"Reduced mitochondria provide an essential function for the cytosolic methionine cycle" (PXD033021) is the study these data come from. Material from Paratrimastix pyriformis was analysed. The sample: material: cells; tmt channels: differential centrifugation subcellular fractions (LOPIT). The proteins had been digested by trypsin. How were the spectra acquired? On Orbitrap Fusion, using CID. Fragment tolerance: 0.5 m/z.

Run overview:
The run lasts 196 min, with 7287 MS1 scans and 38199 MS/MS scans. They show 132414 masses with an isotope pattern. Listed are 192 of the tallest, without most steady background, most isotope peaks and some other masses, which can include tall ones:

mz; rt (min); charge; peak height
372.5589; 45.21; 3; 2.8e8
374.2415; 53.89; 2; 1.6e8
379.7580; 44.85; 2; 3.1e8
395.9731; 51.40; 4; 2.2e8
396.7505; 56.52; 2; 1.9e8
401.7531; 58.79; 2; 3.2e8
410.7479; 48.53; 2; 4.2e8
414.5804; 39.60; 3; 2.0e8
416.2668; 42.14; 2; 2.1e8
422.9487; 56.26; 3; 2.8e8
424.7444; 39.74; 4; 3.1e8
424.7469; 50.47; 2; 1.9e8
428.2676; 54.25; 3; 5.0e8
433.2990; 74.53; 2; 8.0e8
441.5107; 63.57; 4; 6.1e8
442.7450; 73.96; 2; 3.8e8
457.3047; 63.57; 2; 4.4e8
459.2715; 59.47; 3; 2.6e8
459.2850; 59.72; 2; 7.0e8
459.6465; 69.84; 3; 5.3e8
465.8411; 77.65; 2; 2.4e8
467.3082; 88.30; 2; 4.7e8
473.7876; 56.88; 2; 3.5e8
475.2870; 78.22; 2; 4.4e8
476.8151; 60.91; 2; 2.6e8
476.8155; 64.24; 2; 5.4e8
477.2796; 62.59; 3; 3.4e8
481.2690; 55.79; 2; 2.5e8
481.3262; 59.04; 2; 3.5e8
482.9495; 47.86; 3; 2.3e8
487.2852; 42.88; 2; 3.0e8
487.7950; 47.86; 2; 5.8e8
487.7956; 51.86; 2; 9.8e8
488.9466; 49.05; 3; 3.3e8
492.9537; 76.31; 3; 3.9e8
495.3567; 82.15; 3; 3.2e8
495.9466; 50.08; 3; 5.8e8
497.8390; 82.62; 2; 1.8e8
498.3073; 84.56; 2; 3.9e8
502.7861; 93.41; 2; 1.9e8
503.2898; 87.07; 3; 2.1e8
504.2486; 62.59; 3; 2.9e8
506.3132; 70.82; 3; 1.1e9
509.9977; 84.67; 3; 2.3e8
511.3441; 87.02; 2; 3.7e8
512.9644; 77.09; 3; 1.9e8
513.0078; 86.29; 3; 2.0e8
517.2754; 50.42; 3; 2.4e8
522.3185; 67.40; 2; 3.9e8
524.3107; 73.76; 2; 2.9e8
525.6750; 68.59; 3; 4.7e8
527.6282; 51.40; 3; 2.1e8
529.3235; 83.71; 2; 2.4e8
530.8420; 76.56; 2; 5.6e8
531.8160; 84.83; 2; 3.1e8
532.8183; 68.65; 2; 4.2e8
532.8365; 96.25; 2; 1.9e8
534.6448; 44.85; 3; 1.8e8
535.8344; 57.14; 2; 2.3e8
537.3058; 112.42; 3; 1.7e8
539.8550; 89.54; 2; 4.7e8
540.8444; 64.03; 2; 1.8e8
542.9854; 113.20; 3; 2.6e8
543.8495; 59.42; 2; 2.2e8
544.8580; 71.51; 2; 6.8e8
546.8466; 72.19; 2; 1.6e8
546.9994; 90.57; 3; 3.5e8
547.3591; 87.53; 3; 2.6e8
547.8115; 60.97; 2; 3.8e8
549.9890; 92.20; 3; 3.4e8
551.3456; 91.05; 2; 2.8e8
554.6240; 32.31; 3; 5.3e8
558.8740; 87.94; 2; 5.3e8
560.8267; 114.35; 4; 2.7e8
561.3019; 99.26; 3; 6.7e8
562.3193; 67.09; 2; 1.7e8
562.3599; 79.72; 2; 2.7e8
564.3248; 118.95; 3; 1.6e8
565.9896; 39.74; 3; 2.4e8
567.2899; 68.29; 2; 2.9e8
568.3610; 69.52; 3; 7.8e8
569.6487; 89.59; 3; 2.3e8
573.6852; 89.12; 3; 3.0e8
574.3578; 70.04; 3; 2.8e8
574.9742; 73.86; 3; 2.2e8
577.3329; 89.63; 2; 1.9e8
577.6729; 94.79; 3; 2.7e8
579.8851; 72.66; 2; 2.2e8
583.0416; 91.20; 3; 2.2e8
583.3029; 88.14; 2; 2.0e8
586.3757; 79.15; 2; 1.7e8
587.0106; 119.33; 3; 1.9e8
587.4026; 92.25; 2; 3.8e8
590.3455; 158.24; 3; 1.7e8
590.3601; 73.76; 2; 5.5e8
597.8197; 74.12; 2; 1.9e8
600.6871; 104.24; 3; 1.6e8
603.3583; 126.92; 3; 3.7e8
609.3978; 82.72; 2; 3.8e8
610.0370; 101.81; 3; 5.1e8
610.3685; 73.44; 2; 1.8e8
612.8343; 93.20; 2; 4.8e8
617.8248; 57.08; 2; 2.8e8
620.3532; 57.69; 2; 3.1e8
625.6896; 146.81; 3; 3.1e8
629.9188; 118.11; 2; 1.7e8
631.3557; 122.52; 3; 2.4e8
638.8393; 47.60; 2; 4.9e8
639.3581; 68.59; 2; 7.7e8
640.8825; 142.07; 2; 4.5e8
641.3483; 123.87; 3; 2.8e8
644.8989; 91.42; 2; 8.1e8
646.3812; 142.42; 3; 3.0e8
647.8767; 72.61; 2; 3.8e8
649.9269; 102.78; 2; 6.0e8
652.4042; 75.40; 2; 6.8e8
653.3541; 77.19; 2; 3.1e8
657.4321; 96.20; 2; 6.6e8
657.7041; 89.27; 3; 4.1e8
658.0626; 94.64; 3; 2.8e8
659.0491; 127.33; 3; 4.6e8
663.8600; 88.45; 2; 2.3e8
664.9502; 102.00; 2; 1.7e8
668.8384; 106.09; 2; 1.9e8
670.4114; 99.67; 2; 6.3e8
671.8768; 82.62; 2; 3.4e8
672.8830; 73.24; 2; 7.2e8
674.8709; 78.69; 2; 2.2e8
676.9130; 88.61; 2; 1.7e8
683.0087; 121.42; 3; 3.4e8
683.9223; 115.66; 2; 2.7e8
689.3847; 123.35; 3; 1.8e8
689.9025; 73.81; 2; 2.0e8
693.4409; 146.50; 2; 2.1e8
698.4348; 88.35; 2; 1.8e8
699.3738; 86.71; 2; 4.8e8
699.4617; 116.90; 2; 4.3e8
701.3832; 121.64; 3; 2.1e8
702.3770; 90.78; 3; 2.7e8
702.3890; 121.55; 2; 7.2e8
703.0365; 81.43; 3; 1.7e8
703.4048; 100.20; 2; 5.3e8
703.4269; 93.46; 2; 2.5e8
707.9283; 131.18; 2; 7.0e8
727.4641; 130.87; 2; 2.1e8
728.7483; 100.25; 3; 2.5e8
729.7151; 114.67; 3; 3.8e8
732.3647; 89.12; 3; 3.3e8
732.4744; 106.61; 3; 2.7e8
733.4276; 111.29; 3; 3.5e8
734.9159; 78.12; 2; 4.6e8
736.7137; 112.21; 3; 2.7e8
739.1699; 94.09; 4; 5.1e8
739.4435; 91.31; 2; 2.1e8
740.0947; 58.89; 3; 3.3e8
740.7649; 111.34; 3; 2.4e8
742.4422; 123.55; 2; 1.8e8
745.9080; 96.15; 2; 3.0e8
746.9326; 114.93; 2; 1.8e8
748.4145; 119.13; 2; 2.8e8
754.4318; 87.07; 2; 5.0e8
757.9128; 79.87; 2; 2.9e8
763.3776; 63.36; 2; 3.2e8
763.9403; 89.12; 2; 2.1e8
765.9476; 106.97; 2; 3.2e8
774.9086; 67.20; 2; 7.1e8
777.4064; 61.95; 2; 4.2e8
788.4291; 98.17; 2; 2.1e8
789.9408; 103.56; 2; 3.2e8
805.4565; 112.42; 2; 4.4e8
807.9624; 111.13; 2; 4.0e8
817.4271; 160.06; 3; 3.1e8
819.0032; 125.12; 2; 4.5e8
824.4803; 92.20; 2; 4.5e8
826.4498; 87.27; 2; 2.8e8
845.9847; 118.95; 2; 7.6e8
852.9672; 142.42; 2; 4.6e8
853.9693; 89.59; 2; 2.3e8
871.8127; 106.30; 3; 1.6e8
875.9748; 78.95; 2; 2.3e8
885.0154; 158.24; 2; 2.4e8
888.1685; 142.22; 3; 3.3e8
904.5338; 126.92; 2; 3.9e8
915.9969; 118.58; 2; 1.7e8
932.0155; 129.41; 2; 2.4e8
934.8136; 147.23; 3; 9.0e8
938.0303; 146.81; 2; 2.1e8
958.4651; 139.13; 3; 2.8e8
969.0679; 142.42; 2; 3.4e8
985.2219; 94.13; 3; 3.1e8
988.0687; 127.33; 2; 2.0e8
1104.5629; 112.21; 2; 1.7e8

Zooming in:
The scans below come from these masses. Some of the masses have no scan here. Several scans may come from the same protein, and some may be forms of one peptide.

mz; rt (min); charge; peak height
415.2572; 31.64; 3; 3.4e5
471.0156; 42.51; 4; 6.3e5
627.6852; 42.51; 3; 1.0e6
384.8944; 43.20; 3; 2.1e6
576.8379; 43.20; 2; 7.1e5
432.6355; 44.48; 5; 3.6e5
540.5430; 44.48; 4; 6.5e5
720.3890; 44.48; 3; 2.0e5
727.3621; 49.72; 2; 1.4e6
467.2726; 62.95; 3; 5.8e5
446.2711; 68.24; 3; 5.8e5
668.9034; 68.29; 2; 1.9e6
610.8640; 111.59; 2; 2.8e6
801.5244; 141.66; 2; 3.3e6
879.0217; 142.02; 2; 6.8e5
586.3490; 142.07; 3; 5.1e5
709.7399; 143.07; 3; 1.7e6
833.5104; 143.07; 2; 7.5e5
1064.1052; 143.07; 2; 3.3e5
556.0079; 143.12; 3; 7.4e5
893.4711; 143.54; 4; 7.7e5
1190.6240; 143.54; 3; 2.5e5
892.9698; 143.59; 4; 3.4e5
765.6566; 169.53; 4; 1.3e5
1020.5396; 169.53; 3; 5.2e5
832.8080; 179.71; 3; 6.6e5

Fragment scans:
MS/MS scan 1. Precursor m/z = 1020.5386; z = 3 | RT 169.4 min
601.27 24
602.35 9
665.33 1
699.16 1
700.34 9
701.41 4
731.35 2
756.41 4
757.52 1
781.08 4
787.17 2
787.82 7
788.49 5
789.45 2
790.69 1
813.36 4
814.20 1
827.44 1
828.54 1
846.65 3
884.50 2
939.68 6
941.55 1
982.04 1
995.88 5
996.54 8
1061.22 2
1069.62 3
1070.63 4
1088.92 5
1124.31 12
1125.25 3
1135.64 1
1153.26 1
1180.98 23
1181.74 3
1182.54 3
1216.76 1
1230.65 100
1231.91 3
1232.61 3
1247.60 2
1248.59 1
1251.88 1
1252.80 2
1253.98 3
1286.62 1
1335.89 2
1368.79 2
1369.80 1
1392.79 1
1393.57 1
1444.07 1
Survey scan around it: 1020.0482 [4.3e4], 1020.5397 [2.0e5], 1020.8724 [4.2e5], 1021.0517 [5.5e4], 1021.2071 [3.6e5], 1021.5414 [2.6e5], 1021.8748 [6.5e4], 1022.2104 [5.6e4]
Annotation: 601.27 [y(5)]; 700.34 [y(6)]; 813.36 [y(7)]; 884.50 [y(8)]; 1069.62 [y(10)]; 1368.79 [y(13)]; 846.65 [b(13)²⁺]; 939.68 [b(15)²⁺]; 995.88 [b(16)²⁺]; 1124.31 [b(19)²⁺]; 1180.98 [b(20)²⁺]; 602.35 [y(5) M+1]; 701.41 [y(6) M+1]; 814.20 [y(7) M+1]; 1369.80 [y(13) M+1]
Top hit: [TMT6plex]-GIHQPEEDWASVLGELGQALVPLDTR (confidence 90%)
Source protein: Hect e3 ubiquitin (PAPYR_5611, A0ABQ8UHC6)

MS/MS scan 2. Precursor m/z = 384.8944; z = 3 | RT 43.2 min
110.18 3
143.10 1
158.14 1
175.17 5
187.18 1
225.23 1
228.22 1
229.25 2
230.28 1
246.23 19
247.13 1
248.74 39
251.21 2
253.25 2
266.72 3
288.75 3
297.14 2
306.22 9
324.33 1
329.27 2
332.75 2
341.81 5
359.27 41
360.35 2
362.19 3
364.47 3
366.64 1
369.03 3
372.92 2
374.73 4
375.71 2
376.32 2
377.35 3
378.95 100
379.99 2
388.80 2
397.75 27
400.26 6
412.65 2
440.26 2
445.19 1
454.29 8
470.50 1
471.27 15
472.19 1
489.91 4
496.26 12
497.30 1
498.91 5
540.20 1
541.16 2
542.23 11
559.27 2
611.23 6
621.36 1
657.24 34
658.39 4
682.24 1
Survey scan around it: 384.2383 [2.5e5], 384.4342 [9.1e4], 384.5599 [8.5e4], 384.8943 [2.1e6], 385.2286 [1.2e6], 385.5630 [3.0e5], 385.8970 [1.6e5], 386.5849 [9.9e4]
Annotation: 175.17 [y(1)]; 246.23 [y(2)]; 359.27 [y(3)]; 496.26 [y(4)]; 248.74 [y(4)²⁺]; 611.23 [y(5)]; 306.22 [y(5)²⁺]; 341.81 [y(6)²⁺]; 377.35 [y(7)²⁺]; 400.26 [b(2)]; 471.27 [b(3)]; 542.23 [b(4)]; 657.24 [b(5)]; 397.75 [b(6)²⁺]; 489.91 [b(8)²⁺]; 378.95 [parent-H2O³⁺]; 110.18 [Imm-H]; 360.35 [y(3) M+1]; 472.19 [b(3) M+1]; 497.30 [y(4) M+1]; 658.39 [b(5) M+1]
Top hit: [TMT6plex]-VAAADHLAR (confidence 99%)
Source protein: Hect e3 ubiquitin (PAPYR_5611, A0ABQ8UHC6)

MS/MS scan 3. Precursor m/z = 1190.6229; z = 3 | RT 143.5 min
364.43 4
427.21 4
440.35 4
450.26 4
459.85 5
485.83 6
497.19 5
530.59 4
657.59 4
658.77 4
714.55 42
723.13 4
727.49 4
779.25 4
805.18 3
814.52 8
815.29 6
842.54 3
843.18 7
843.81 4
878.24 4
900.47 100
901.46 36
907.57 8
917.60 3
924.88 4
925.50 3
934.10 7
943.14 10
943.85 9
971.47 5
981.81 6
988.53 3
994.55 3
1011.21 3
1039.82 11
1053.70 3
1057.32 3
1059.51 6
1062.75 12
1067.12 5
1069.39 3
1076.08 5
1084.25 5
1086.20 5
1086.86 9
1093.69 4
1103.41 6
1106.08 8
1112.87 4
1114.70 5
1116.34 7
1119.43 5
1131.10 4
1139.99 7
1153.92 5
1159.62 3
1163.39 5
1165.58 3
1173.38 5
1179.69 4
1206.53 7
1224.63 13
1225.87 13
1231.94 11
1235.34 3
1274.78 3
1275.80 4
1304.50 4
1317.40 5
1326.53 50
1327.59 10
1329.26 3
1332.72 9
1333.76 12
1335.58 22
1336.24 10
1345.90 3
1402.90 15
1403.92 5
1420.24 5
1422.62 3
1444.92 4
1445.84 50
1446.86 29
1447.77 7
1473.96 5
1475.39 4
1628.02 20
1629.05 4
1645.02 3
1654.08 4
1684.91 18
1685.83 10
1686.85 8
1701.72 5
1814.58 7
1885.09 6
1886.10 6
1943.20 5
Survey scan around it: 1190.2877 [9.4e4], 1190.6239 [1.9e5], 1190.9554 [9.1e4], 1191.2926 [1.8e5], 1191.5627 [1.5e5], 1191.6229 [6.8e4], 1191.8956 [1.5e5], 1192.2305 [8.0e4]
Annotation: 900.47 [y(8)]; 1114.70 [y(10)]; 1274.78 [y(11)]; 1345.90 [y(12)]; 1402.90 [y(13)]; 1473.96 [y(14)]; 1628.02 [y(16)]; 1684.91 [y(17)]; 843.18 [y(17)²⁺]; 1062.75 [y(22)²⁺]; 1119.43 [y(23)²⁺]; 917.60 [b(7)]; 988.53 [b(8)]; 1059.51 [b(9)]; 1231.94 [b(11)]; 1332.72 [b(12)]; 1445.84 [b(13)]; 907.57 [b(17)²⁺]; 1885.09 [b(18)]; 943.14 [b(18)²⁺]; 1084.25 [b(22)²⁺]; 1112.87 [b(23)²⁺]; 1335.58 [b(27)²⁺]; 727.49 [b(5)-H2O]; 1039.82 [b(21)-H2O²⁺]; 1326.53 [b(27)-H2O²⁺ or y(28)²⁺]; 901.46 [y(8) M+1]; 1403.92 [y(13) M+1]; 1446.86 [b(13) M+1]; 1629.05 [y(16) M+1]; 1685.83 [y(17) M+1]; 1886.10 [b(18) M+1]
Top hit: [TMT6plex]-YPPSAATAATATLPSALAGPGAGAC[Carbamidomethyl]TIPEDLSLAR picked at isotope +1 (confidence 90%)
Source protein: Hect e3 ubiquitin (PAPYR_5611, A0ABQ8UHC6)

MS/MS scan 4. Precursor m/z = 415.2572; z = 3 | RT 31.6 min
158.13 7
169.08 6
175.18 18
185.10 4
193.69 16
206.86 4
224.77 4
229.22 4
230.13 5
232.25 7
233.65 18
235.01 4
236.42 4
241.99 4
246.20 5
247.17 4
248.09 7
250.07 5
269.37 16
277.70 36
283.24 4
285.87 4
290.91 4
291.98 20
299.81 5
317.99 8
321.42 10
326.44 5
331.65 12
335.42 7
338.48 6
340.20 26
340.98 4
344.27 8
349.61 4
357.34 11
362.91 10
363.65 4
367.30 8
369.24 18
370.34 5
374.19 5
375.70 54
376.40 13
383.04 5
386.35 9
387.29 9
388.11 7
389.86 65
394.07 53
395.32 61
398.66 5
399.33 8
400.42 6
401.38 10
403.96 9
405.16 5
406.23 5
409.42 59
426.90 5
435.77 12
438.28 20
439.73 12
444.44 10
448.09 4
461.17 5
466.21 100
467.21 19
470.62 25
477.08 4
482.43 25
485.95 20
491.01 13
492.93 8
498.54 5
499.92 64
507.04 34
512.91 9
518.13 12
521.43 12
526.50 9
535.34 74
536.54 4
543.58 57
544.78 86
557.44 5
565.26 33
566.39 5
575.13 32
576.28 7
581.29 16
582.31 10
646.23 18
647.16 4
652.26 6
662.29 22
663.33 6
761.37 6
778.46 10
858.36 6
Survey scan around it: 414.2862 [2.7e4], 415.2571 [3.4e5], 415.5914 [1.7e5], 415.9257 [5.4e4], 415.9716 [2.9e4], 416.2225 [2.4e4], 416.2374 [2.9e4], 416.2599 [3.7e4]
Annotation: 175.18 [y(1)]; 232.25 [y(2)]; 369.24 [y(3)]; 466.21 [y(4)]; 233.65 [y(4)²⁺]; 565.26 [y(5)]; 662.29 [y(6)]; 761.37 [y(7)]; 386.35 [b(1)]; 193.69 [b(1)²⁺]; 291.98 [b(3)²⁺]; 340.20 [b(4)²⁺]; 778.46 [b(5)]; 389.86 [b(5)²⁺]; 438.28 [b(6)²⁺]; 507.04 [b(7)²⁺]; 535.34 [b(8)²⁺]; 357.34 [b(8)³⁺]; 526.50 [b(8)-H2O²⁺]; 409.42 [parent-H2O³⁺]; 370.34 [y(3) M+1]; 467.21 [y(4) M+1]; 566.39 [y(5) M+1]; 663.33 [y(6) M+1]
Top hit: [TMT6plex]-RPVPVPHGR (confidence 99%)
Source protein: Hect e3 ubiquitin (PAPYR_5611, A0ABQ8UHC6)

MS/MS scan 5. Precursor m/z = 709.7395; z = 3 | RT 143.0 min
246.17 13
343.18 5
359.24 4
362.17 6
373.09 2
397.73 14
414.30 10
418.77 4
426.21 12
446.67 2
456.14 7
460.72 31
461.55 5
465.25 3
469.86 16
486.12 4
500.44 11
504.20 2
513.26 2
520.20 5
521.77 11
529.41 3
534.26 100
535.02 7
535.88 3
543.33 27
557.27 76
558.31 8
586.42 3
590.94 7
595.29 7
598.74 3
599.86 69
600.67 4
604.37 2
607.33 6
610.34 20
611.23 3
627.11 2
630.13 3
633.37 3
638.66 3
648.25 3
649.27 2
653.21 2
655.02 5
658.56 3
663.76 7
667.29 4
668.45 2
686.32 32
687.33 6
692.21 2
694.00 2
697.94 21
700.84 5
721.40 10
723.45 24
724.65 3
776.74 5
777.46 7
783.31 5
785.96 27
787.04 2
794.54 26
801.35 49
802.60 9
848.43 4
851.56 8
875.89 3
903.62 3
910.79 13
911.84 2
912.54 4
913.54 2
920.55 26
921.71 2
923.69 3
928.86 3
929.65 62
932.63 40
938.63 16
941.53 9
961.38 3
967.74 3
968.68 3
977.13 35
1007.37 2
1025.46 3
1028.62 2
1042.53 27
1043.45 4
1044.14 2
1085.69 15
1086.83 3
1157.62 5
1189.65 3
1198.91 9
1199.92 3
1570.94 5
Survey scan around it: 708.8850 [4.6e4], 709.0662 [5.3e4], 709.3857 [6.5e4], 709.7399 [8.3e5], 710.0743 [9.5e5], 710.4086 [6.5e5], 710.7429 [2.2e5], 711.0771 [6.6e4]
Annotation: 246.17 [y(2)]; 359.24 [y(3)]; 557.27 [y(5)]; 686.32 [y(6)]; 801.35 [y(7)]; 929.65 [y(8)]; 465.25 [y(8)²⁺]; 1042.53 [y(9)]; 521.77 [y(9)²⁺]; 1189.65 [y(10)]; 595.29 [y(10)²⁺]; 667.29 [y(12)²⁺]; 343.18 [b(1)]; 414.30 [b(2)]; 610.34 [b(4)]; 723.45 [b(5)]; 794.54 [b(6)]; 397.73 [b(6)²⁺]; 851.56 [b(7)]; 938.63 [b(8)]; 469.86 [b(8)²⁺]; 1085.69 [b(9)]; 543.33 [b(9)²⁺]; 599.86 [b(10)²⁺]; 721.40 [b(12)²⁺]; 1570.94 [b(13)]; 785.96 [b(13)²⁺]; 941.53 [b(16)²⁺]; 977.13 [b(17)²⁺]; 920.55 [b(8)-H2O]; 534.26 [b(9)-H2O²⁺]; 932.63 [b(16)-H2O²⁺]; 558.31 [y(5) M+1]; 611.23 [b(4) M+1]; 687.33 [y(6) M+1]; 724.65 [b(5) M+1]; 921.71 [b(8)-H2O M+1]; 1043.45 [y(9) M+1]; 1086.83 [b(9) M+1]
Top hit: [TMT6plex]-LAPVLAGSFLQDEPTLAR (confidence 99%)
Source protein: Hect e3 ubiquitin (PAPYR_5611, A0ABQ8UHC6)

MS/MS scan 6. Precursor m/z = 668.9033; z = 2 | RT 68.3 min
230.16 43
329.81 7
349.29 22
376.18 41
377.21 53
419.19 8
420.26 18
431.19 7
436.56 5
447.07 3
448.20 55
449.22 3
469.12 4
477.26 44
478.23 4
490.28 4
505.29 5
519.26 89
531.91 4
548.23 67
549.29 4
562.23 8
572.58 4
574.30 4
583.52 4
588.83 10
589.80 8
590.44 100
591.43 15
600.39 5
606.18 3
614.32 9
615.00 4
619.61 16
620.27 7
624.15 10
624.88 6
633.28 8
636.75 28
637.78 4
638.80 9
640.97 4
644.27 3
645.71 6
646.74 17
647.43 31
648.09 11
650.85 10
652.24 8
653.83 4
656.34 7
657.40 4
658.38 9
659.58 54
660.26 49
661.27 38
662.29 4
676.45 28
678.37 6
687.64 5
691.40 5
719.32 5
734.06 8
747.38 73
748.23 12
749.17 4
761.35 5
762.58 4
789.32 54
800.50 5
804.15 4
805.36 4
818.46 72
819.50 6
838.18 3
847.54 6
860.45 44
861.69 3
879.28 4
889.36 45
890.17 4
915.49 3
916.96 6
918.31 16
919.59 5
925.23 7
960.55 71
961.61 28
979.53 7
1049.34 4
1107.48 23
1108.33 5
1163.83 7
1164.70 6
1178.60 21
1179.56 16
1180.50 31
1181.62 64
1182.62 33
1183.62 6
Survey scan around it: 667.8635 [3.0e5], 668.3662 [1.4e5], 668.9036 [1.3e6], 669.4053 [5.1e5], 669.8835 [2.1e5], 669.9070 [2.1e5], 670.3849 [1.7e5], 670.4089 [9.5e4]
Annotation: 376.18 [y(1)]; 477.26 [y(2)]; 548.23 [y(3)]; 676.45 [y(4)]; 747.38 [y(5)]; 818.46 [y(6)]; 889.36 [y(7)]; 960.55 [y(8)]; 377.21 [b(1)]; 448.20 [b(2)]; 519.26 [b(3)]; 590.44 [b(4)]; 789.32 [b(6)]; 860.45 [b(7)]; 658.38 [y(4)-H2O]; 800.50 [y(6)-H2O]; 349.29 [a(1)]; 420.26 [a(2)]; 761.35 [a(6)]; 659.58 [parent-H2O²⁺]; 449.22 [b(2) M+1]; 478.23 [y(2) M+1]; 549.29 [y(3) M+1]; 591.43 [b(4) M+1]; 748.23 [y(5) M+1]; 819.50 [y(6) M+1]; 890.17 [y(7) M+1]; 961.61 [y(8) M+1]
Top hit: [TMT6plex]-FAAAAQATK[TMT6plex] (confidence 99%)
Source protein: Hect e3 ubiquitin (PAPYR_5611, A0ABQ8UHC6)

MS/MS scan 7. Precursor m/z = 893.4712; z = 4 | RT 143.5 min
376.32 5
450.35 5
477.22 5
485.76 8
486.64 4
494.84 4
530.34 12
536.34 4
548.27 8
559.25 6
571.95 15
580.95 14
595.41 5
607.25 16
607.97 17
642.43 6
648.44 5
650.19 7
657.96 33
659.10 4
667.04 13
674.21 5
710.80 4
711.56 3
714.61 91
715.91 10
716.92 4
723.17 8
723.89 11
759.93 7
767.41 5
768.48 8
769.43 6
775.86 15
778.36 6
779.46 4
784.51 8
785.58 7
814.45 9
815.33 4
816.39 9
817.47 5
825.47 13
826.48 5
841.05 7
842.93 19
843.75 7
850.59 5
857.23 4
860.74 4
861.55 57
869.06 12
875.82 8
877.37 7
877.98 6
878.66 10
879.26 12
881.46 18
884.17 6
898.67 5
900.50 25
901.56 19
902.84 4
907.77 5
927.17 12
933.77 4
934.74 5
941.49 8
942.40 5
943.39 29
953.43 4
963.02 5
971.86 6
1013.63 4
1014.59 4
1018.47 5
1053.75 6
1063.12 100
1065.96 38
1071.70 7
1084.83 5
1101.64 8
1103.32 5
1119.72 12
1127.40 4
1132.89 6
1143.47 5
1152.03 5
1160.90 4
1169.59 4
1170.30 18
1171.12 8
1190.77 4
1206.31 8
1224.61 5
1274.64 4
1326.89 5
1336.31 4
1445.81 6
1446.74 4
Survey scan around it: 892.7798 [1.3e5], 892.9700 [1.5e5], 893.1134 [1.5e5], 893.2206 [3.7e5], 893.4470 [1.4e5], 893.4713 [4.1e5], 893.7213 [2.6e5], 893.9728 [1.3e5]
Annotation: 900.50 [y(8)]; 1013.63 [y(9)]; 1274.64 [y(11)]; 814.45 [y(16)²⁺]; 842.93 [y(17)²⁺]; 878.66 [y(18)²⁺]; 1169.59 [y(24)²⁺]; 816.39 [b(6)]; 530.34 [b(9)²⁺]; 580.95 [b(10)²⁺]; 667.04 [b(12)²⁺]; 1445.81 [b(13)]; 943.39 [b(18)²⁺]; 817.47 [b(6) M+1]; 901.56 [y(8) M+1]; 1446.74 [b(13) M+1]
Top hit: [TMT6plex]-YPPSAATAATATLPSALAGPGAGAC[Carbamidomethyl]TIPEDLSLAR picked at isotope +2 (confidence 90%)
Source protein: Hect e3 ubiquitin (PAPYR_5611, A0ABQ8UHC6)

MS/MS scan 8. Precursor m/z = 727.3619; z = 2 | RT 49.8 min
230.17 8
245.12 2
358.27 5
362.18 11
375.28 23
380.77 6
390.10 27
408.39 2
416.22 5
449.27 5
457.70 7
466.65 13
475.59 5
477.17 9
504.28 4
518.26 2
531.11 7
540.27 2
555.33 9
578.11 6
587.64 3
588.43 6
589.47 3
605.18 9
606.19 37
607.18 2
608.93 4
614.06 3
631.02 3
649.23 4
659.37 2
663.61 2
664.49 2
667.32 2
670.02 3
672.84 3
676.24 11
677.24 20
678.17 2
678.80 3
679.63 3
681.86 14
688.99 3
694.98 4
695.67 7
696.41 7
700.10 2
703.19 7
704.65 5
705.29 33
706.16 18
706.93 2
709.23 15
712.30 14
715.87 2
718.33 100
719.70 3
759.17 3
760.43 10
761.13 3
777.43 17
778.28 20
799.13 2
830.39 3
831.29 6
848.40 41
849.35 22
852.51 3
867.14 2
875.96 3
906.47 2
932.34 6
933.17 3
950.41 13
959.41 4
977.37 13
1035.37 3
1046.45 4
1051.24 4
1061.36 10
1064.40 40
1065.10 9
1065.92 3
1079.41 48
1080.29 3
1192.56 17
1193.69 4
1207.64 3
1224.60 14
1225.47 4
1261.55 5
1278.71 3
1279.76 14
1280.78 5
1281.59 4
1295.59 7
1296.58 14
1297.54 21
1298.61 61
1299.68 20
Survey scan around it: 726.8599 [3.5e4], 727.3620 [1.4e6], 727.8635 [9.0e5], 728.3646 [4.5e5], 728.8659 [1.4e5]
Annotation: 375.28 [y(3)]; 504.28 [y(4)]; 605.18 [y(5)]; 676.24 [y(6)]; 777.43 [y(7)]; 848.40 [y(8)]; 977.37 [y(9)]; 1064.40 [y(10)]; 390.10 [b(1)]; 477.17 [b(2)]; 606.19 [b(3)]; 677.24 [b(4)]; 778.28 [b(5)]; 849.35 [b(6)]; 950.41 [b(7)]; 1079.41 [b(8)]; 1192.56 [b(9)]; 245.12 [y(2)-NH3]; 830.39 [y(8)-H2O]; 959.41 [y(9)-H2O]; 1046.45 [y(10)-H2O]; 932.34 [b(7)-H2O]; 1061.36 [b(8)-H2O]; 1261.55 [b(10)-H2O]; 362.18 [a(1)]; 449.27 [a(2)]; 649.23 [a(4)]; 760.43 [y(7)-NH3 or b(5)-H2O]; 718.33 [parent-H2O²⁺]; 607.18 [b(3) M+1]; 678.17 [b(4) M+1]; 933.17 [b(7)-H2O M+1]; 1080.29 [b(8) M+1]; 1193.69 [b(9) M+1]
Top hit: [TMT6plex]-C[Carbamidomethyl]SEATATELSR (confidence 99%)
Source protein: Hect e3 ubiquitin (PAPYR_5611, A0ABQ8UHC6)

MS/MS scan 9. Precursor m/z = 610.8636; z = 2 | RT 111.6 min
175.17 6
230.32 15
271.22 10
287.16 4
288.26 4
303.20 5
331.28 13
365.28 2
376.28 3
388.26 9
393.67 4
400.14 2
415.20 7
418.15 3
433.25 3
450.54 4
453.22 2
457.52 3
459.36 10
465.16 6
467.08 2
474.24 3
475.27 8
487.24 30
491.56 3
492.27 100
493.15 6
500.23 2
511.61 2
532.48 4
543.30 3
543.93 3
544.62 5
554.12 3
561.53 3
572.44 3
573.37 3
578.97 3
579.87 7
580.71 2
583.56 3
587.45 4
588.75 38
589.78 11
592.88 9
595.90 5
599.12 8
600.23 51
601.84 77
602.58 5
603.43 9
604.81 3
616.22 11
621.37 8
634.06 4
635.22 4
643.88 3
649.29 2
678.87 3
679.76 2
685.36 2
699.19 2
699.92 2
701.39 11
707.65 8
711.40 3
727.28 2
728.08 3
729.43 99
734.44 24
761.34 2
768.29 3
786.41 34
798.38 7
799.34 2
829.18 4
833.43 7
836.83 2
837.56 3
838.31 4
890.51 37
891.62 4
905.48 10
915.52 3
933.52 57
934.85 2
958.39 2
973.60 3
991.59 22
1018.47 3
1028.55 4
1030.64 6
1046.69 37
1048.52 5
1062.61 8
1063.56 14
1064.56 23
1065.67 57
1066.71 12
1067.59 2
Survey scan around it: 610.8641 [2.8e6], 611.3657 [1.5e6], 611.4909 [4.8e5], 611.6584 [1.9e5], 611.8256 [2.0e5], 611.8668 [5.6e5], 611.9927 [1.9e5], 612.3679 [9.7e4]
Annotation: 175.17 [y(1)]; 492.27 [y(4)]; 621.37 [y(5)]; 734.44 [y(6)]; 833.43 [y(7)]; 890.51 [y(8)]; 331.28 [b(1)]; 388.26 [b(2)]; 487.24 [b(3)]; 729.43 [b(5)]; 786.41 [b(6)]; 933.52 [b(7)]; 1046.69 [b(8)]; 271.22 [y(2)-NH3]; 475.27 [y(4)-NH3]; 711.40 [b(5)-H2O]; 915.52 [b(7)-H2O]; 1028.55 [b(8)-H2O]; 303.20 [a(1)]; 459.36 [a(3)]; 572.44 [a(4)]; 601.84 [parent-H2O²⁺]; 493.15 [y(4) M+1]; 891.62 [y(8) M+1]
Top hit: [TMT6plex]-TGVLEGFLR (confidence 99%)
Source protein: Hect e3 ubiquitin (PAPYR_5611, A0ABQ8UHC6)

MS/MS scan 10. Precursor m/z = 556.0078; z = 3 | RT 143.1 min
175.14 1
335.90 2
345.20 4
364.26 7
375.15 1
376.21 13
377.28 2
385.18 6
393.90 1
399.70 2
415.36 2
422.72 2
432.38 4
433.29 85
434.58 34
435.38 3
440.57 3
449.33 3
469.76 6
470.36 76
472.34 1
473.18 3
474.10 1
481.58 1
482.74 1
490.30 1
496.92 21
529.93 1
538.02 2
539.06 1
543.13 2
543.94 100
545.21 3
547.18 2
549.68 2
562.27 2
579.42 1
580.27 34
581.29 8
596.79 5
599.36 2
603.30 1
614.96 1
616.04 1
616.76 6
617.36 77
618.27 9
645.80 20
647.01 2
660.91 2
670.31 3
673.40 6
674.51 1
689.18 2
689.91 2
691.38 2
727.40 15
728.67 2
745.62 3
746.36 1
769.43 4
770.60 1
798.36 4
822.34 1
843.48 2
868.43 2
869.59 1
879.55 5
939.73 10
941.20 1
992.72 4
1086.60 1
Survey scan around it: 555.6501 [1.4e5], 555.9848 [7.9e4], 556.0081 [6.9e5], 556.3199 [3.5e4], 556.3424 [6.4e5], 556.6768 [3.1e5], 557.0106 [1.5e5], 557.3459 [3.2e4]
Annotation: 376.21 [y(1)]; 433.29 [y(2)]; 580.27 [y(3)]; 727.40 [y(4)]; 364.26 [y(4)²⁺]; 798.36 [y(5)]; 399.70 [y(5)²⁺]; 449.33 [y(6)²⁺]; 670.31 [b(4)]; 769.43 [b(5)]; 385.18 [b(5)²⁺]; 868.43 [b(6)]; 434.58 [b(6)²⁺]; 939.73 [b(7)]; 470.36 [b(7)²⁺]; 1086.60 [b(8)]; 543.94 [b(8)²⁺]; 617.36 [b(9)²⁺]; 645.80 [b(10)²⁺]; 377.28 [y(1) M+1]; 770.60 [b(5) M+1]; 869.59 [b(6) M+1]
Top hit: [TMT6plex]-LQQAVVAFFGK[TMT6plex] (confidence 99%)
Source protein: Hect e3 ubiquitin (PAPYR_5611, A0ABQ8UHC6)

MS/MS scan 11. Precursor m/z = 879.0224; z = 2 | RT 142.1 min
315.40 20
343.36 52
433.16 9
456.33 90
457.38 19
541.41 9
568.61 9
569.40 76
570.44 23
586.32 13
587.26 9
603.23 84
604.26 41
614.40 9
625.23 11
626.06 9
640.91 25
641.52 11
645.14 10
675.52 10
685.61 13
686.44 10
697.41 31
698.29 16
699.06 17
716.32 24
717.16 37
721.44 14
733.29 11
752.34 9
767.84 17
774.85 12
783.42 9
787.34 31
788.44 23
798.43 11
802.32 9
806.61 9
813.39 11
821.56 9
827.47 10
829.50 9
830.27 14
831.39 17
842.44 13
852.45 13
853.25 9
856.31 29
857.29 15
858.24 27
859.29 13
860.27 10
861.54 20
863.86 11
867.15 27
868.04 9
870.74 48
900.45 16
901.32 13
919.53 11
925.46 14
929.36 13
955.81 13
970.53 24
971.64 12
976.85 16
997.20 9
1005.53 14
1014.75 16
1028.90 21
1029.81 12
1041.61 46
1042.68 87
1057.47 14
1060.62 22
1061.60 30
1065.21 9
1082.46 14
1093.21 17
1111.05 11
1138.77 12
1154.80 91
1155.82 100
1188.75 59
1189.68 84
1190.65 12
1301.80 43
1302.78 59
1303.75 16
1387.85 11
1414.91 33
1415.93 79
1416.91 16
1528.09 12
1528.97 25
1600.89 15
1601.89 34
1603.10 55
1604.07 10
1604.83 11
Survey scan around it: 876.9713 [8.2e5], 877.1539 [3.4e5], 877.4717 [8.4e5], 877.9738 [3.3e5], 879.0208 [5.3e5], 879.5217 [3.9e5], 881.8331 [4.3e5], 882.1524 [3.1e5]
Annotation: 603.23 [y(5)]; 716.32 [y(6)]; 787.34 [y(7)]; 900.45 [y(8)]; 1060.62 [y(9)]; 1188.75 [y(10)]; 1301.80 [y(11)]; 456.33 [b(2)]; 569.40 [b(3)]; 697.41 [b(4)]; 970.53 [b(6)]; 1041.61 [b(7)]; 1154.80 [b(8)]; 315.40 [a(1)]; 541.41 [a(3)]; 829.50 [a(5)]; 343.36 [y(3) or b(1)]; 1414.91 [y(12) or b(10)]; 457.38 [b(2) M+1]; 570.44 [b(3) M+1]; 604.26 [y(5) M+1]; 698.29 [b(4) M+1]; 971.64 [b(6) M+1]
Top hit: [TMT6plex]-LLIQC[Carbamidomethyl]LALPYPAR (confidence 99%)
Source protein: Hect e3 ubiquitin (PAPYR_5611, A0ABQ8UHC6)

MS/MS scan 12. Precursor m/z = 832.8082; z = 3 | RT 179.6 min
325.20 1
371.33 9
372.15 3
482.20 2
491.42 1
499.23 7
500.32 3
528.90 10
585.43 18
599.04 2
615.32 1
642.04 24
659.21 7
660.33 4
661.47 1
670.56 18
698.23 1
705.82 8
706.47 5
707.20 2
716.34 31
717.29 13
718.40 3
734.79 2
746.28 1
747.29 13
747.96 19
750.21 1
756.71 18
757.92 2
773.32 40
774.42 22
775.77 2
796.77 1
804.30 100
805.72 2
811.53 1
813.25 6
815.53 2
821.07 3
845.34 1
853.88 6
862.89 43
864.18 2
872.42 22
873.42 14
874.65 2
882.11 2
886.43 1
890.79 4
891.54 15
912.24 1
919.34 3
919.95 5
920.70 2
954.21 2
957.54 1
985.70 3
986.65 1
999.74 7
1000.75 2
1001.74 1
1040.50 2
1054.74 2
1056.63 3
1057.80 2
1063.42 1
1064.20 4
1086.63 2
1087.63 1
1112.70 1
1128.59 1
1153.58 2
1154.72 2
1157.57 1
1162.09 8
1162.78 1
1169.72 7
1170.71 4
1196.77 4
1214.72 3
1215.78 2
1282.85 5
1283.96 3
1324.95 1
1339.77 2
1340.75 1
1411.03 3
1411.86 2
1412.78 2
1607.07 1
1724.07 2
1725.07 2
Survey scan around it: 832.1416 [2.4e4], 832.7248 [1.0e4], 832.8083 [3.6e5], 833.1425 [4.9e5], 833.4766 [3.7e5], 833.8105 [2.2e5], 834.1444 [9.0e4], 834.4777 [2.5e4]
Annotation: 371.33 [y(3)]; 499.23 [y(4)]; 659.21 [y(5)]; 716.34 [y(6)]; 872.42 [y(8)]; 985.70 [y(9)]; 1086.63 [y(10)]; 1214.72 [y(12)]; 1056.63 [b(8)]; 528.90 [b(8)²⁺]; 1169.72 [b(9)]; 585.43 [b(9)²⁺]; 1282.85 [b(10)]; 642.04 [b(10)²⁺]; 670.56 [b(11)²⁺]; 705.82 [b(12)²⁺]; 756.71 [b(13)²⁺]; 813.25 [b(14)²⁺]; 482.20 [y(4)-NH3]; 747.29 [b(13)-H2O²⁺]; 804.30 [b(14)-H2O²⁺]; 882.11 [b(16)-H2O²⁺]; 773.32 [y(7) or b(5)]; 862.89 [b(15)²⁺ or y(17)²⁺]; 372.15 [y(3) M+1]; 500.32 [y(4) M+1]; 660.33 [y(5) M+1]; 717.29 [y(6) M+1]; 873.42 [y(8) M+1]; 986.65 [y(9) M+1]; 1057.80 [b(8) M+1]; 1087.63 [y(10) M+1]; 1170.71 [b(9) M+1]; 1215.78 [y(12) M+1]; 1283.96 [b(10) M+1]
Top hit: [TMT6plex]-VVSEELLGLLGATLVGGC[Carbamidomethyl]QPVR (confidence 99%)
Source protein: Hect e3 ubiquitin (PAPYR_5611, A0ABQ8UHC6)

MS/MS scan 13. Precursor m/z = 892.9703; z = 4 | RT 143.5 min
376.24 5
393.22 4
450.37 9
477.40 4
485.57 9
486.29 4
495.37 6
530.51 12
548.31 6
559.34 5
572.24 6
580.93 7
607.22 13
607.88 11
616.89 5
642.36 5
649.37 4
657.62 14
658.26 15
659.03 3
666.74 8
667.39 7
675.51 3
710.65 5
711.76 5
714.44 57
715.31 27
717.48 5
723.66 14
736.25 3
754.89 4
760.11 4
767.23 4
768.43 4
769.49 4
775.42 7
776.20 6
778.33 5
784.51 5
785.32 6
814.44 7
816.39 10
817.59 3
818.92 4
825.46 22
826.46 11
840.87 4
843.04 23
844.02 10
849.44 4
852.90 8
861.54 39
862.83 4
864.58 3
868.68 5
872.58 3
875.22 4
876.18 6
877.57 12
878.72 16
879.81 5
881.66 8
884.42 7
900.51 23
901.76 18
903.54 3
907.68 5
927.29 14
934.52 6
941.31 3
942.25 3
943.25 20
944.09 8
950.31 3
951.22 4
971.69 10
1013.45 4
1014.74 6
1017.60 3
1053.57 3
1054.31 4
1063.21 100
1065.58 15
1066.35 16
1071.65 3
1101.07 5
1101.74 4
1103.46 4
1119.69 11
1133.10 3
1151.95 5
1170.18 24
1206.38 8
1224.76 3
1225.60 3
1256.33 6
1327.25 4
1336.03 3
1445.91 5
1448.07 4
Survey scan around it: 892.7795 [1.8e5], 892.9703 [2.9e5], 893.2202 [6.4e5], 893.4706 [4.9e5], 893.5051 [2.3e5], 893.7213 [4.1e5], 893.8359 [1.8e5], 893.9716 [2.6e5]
Annotation: 900.51 [y(8)]; 1013.45 [y(9)]; 843.04 [y(17)²⁺]; 878.72 [y(18)²⁺]; 393.22 [b(1)]; 816.39 [b(6)]; 530.51 [b(9)²⁺]; 1445.91 [b(13)]; 723.66 [b(13)²⁺]; 943.25 [b(18)²⁺]; 971.69 [b(19)²⁺]
Top hit: [TMT6plex]-YPPSAATAATATLPSALAGPGAGAC[Carbamidomethyl]TIPEDLSLAR (confidence 90%)
Source protein: Hect e3 ubiquitin (PAPYR_5611, A0ABQ8UHC6)

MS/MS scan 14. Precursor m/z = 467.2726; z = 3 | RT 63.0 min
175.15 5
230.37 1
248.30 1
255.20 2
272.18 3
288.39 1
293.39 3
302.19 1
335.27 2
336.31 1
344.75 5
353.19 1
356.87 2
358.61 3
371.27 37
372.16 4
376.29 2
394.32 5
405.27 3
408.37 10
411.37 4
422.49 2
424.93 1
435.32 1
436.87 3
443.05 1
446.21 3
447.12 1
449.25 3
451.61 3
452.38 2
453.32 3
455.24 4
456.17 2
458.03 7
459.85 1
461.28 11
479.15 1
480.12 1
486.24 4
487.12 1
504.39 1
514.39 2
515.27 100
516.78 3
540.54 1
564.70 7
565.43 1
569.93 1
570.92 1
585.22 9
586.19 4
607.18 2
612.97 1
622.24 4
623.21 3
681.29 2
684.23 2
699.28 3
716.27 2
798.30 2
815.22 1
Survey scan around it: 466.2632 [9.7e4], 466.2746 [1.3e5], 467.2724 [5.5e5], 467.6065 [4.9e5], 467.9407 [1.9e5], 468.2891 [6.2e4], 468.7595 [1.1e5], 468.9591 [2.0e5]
Annotation: 175.15 [y(1)]; 272.18 [y(2)]; 371.27 [y(3)]; 486.24 [y(4)]; 408.37 [b(5)²⁺]; 458.03 [b(6)²⁺]; 515.27 [b(7)²⁺]; 255.20 [y(2)-NH3]; 585.22 [y(5) or b(3)-H2O]; 461.28 [parent-H2O³⁺]; 372.16 [y(3) M+1]; 487.12 [y(4) M+1]
Top hit: [TMT6plex]-RGC[Carbamidomethyl]LVVDVPR (confidence 99%)
Source protein: Hect e3 ubiquitin (PAPYR_5611, A0ABQ8UHC6)

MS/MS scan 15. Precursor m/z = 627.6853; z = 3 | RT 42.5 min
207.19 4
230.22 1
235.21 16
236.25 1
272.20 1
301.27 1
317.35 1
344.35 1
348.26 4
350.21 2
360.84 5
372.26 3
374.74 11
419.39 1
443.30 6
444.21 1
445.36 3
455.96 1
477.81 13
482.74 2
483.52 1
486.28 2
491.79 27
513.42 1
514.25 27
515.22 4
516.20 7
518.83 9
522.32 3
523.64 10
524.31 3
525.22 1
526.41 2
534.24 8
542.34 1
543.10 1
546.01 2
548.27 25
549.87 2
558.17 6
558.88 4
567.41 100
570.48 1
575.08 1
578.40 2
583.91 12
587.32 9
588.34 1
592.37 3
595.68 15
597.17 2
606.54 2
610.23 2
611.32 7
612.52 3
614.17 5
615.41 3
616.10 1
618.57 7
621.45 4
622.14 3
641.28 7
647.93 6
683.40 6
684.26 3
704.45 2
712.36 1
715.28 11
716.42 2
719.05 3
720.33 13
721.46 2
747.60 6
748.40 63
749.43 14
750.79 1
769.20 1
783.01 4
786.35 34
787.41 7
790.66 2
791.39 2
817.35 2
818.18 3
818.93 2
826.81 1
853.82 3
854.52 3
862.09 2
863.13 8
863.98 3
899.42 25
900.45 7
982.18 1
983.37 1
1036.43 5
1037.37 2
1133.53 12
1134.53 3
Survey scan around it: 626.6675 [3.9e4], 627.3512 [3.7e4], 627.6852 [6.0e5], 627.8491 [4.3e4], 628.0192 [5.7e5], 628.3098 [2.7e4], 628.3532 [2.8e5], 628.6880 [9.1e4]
Annotation: 516.20 [y(5)]; 587.32 [y(6)]; 715.28 [y(7)]; 786.35 [y(8)]; 899.42 [y(9)]; 1036.43 [y(10)]; 518.83 [y(10)²⁺]; 1133.53 [y(11)]; 567.41 [y(11)²⁺]; 372.26 [b(2)]; 443.30 [b(3)]; 514.25 [b(4)]; 611.32 [b(5)]; 748.40 [b(6)]; 374.74 [b(6)²⁺]; 491.79 [b(8)²⁺]; 548.27 [b(9)²⁺]; 583.91 [b(10)²⁺]; 647.93 [b(11)²⁺]; 683.40 [b(12)²⁺]; 719.05 [b(13)²⁺]; 783.01 [b(14)²⁺]; 853.82 [b(16)²⁺]; 720.33 [a(6) or y(14)²⁺]; 444.21 [b(3) M+1]; 515.22 [b(4) M+1]; 588.34 [y(6) M+1]; 612.52 [b(5) M+1]; 716.42 [y(7) M+1]; 749.43 [b(6) M+1]; 787.41 [y(8) M+1]; 900.45 [y(9) M+1]; 1037.37 [y(10) M+1]; 1134.53 [y(11) M+1]
Top hit: [TMT6plex]-AAAAPHPHLAQAAQAAR (confidence 99%)
Source protein: Hect e3 ubiquitin (PAPYR_5611, A0ABQ8UHC6)

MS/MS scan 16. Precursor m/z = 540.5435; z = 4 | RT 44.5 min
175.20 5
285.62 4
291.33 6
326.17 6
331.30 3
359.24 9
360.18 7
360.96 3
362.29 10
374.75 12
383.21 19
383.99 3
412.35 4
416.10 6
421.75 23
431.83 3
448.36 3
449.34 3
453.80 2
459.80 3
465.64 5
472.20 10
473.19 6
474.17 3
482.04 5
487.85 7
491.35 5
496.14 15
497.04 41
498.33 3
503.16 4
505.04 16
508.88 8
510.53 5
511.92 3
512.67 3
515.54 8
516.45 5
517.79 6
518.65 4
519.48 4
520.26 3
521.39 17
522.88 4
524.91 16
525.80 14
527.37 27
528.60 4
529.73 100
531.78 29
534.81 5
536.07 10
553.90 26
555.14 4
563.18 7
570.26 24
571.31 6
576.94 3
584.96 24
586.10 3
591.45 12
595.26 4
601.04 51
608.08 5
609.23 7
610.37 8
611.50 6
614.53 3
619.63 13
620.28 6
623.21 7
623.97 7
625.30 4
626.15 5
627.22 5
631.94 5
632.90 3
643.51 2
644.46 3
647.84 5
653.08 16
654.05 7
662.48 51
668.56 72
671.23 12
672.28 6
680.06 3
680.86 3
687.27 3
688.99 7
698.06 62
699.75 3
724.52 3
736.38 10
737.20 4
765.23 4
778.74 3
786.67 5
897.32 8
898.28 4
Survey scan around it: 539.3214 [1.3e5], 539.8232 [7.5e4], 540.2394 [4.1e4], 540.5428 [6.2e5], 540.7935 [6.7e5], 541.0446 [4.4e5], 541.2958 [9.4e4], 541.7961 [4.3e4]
Annotation: 570.26 [y(5)]; 671.23 [y(6)]; 897.32 [y(8)]; 527.37 [y(9)²⁺]; 584.96 [y(10)²⁺]; 698.06 [y(12)²⁺]; 359.24 [b(1)]; 472.20 [b(2)]; 609.23 [b(3)]; 383.21 [b(4)²⁺]; 496.14 [b(6)²⁺]; 553.90 [b(7)²⁺]; 421.75 [b(8)³⁺]; 497.04 [b(10)³⁺]; 662.48 [b(15)³⁺]; 601.04 [y(15)³⁺ or b(13)³⁺]; 536.07 [parent-H2O⁴⁺]; 571.31 [y(5) M+1]; 672.28 [y(6) M+1]; 898.28 [y(8) M+1]
Top hit: [TMT6plex]-ELHRPEDRPETPLGQR (confidence 99%)
Source protein: Hect e3 ubiquitin (PAPYR_5611, A0ABQ8UHC6)

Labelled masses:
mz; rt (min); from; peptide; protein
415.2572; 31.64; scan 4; [TMT6plex]-RPVPVPHGR; Hect e3 ubiquitin (A0ABQ8UHC6)
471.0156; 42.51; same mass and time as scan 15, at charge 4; [TMT6plex]-AAAAPHPHLAQAAQAAR; Hect e3 ubiquitin (A0ABQ8UHC6)
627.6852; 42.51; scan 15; [TMT6plex]-AAAAPHPHLAQAAQAAR; Hect e3 ubiquitin (A0ABQ8UHC6)
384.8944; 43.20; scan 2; [TMT6plex]-VAAADHLAR; Hect e3 ubiquitin (A0ABQ8UHC6)
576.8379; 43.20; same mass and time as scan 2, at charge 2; [TMT6plex]-VAAADHLAR; Hect e3 ubiquitin (A0ABQ8UHC6)
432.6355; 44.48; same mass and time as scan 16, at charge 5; [TMT6plex]-ELHRPEDRPETPLGQR; Hect e3 ubiquitin (A0ABQ8UHC6)
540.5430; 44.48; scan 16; [TMT6plex]-ELHRPEDRPETPLGQR; Hect e3 ubiquitin (A0ABQ8UHC6)
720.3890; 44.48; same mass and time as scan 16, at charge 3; [TMT6plex]-ELHRPEDRPETPLGQR; Hect e3 ubiquitin (A0ABQ8UHC6)
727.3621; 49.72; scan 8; [TMT6plex]-C[Carbamidomethyl]SEATATELSR; Hect e3 ubiquitin (A0ABQ8UHC6)
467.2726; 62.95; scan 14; [TMT6plex]-RGC[Carbamidomethyl]LVVDVPR; Hect e3 ubiquitin (A0ABQ8UHC6)
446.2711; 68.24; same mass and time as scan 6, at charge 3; [TMT6plex]-FAAAAQATK[TMT6plex]; Hect e3 ubiquitin (A0ABQ8UHC6)
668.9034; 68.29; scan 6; [TMT6plex]-FAAAAQATK[TMT6plex]; Hect e3 ubiquitin (A0ABQ8UHC6)
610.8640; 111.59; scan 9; [TMT6plex]-TGVLEGFLR; Hect e3 ubiquitin (A0ABQ8UHC6)
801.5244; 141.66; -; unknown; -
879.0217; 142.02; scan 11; [TMT6plex]-LLIQC[Carbamidomethyl]LALPYPAR; Hect e3 ubiquitin (A0ABQ8UHC6)
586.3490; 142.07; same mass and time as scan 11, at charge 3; [TMT6plex]-LLIQC[Carbamidomethyl]LALPYPAR; Hect e3 ubiquitin (A0ABQ8UHC6)
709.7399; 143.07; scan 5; [TMT6plex]-LAPVLAGSFLQDEPTLAR; Hect e3 ubiquitin (A0ABQ8UHC6)
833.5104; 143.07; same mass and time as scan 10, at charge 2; [TMT6plex]-LQQAVVAFFGK[TMT6plex]; Hect e3 ubiquitin (A0ABQ8UHC6)
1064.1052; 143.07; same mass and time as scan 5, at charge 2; [TMT6plex]-LAPVLAGSFLQDEPTLAR; Hect e3 ubiquitin (A0ABQ8UHC6)
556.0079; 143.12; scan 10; [TMT6plex]-LQQAVVAFFGK[TMT6plex]; Hect e3 ubiquitin (A0ABQ8UHC6)
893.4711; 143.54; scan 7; [TMT6plex]-YPPSAATAATATLPSALAGPGAGAC[Carbamidomethyl]TIPEDLSLAR picked at isotope +2; Hect e3 ubiquitin (A0ABQ8UHC6)
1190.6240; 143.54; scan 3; [TMT6plex]-YPPSAATAATATLPSALAGPGAGAC[Carbamidomethyl]TIPEDLSLAR picked at isotope +1; Hect e3 ubiquitin (A0ABQ8UHC6)
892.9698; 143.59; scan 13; [TMT6plex]-YPPSAATAATATLPSALAGPGAGAC[Carbamidomethyl]TIPEDLSLAR; Hect e3 ubiquitin (A0ABQ8UHC6)
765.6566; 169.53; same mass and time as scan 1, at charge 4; [TMT6plex]-GIHQPEEDWASVLGELGQALVPLDTR; Hect e3 ubiquitin (A0ABQ8UHC6)
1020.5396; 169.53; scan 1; [TMT6plex]-GIHQPEEDWASVLGELGQALVPLDTR; Hect e3 ubiquitin (A0ABQ8UHC6)
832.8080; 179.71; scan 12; [TMT6plex]-VVSEELLGLLGATLVGGC[Carbamidomethyl]QPVR; Hect e3 ubiquitin (A0ABQ8UHC6)

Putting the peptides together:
- Scans 1, 2, 3, 4, 5, 6, 7, 8, 9, 10, 11, 12, 13, 14, 15 and 16: 14 peptides of Hect e3 ubiquitin (PAPYR_5611, A0ABQ8UHC6). These scans cover residues 127-142, 330-338, 379-387, 426-451, 1006-1016, 1220-1228, 1519-1540, 1583-1593, 2463-2471, 2619-2648, 2659-2676, 2719-2753 and 2950-2959 of its 3787 residues.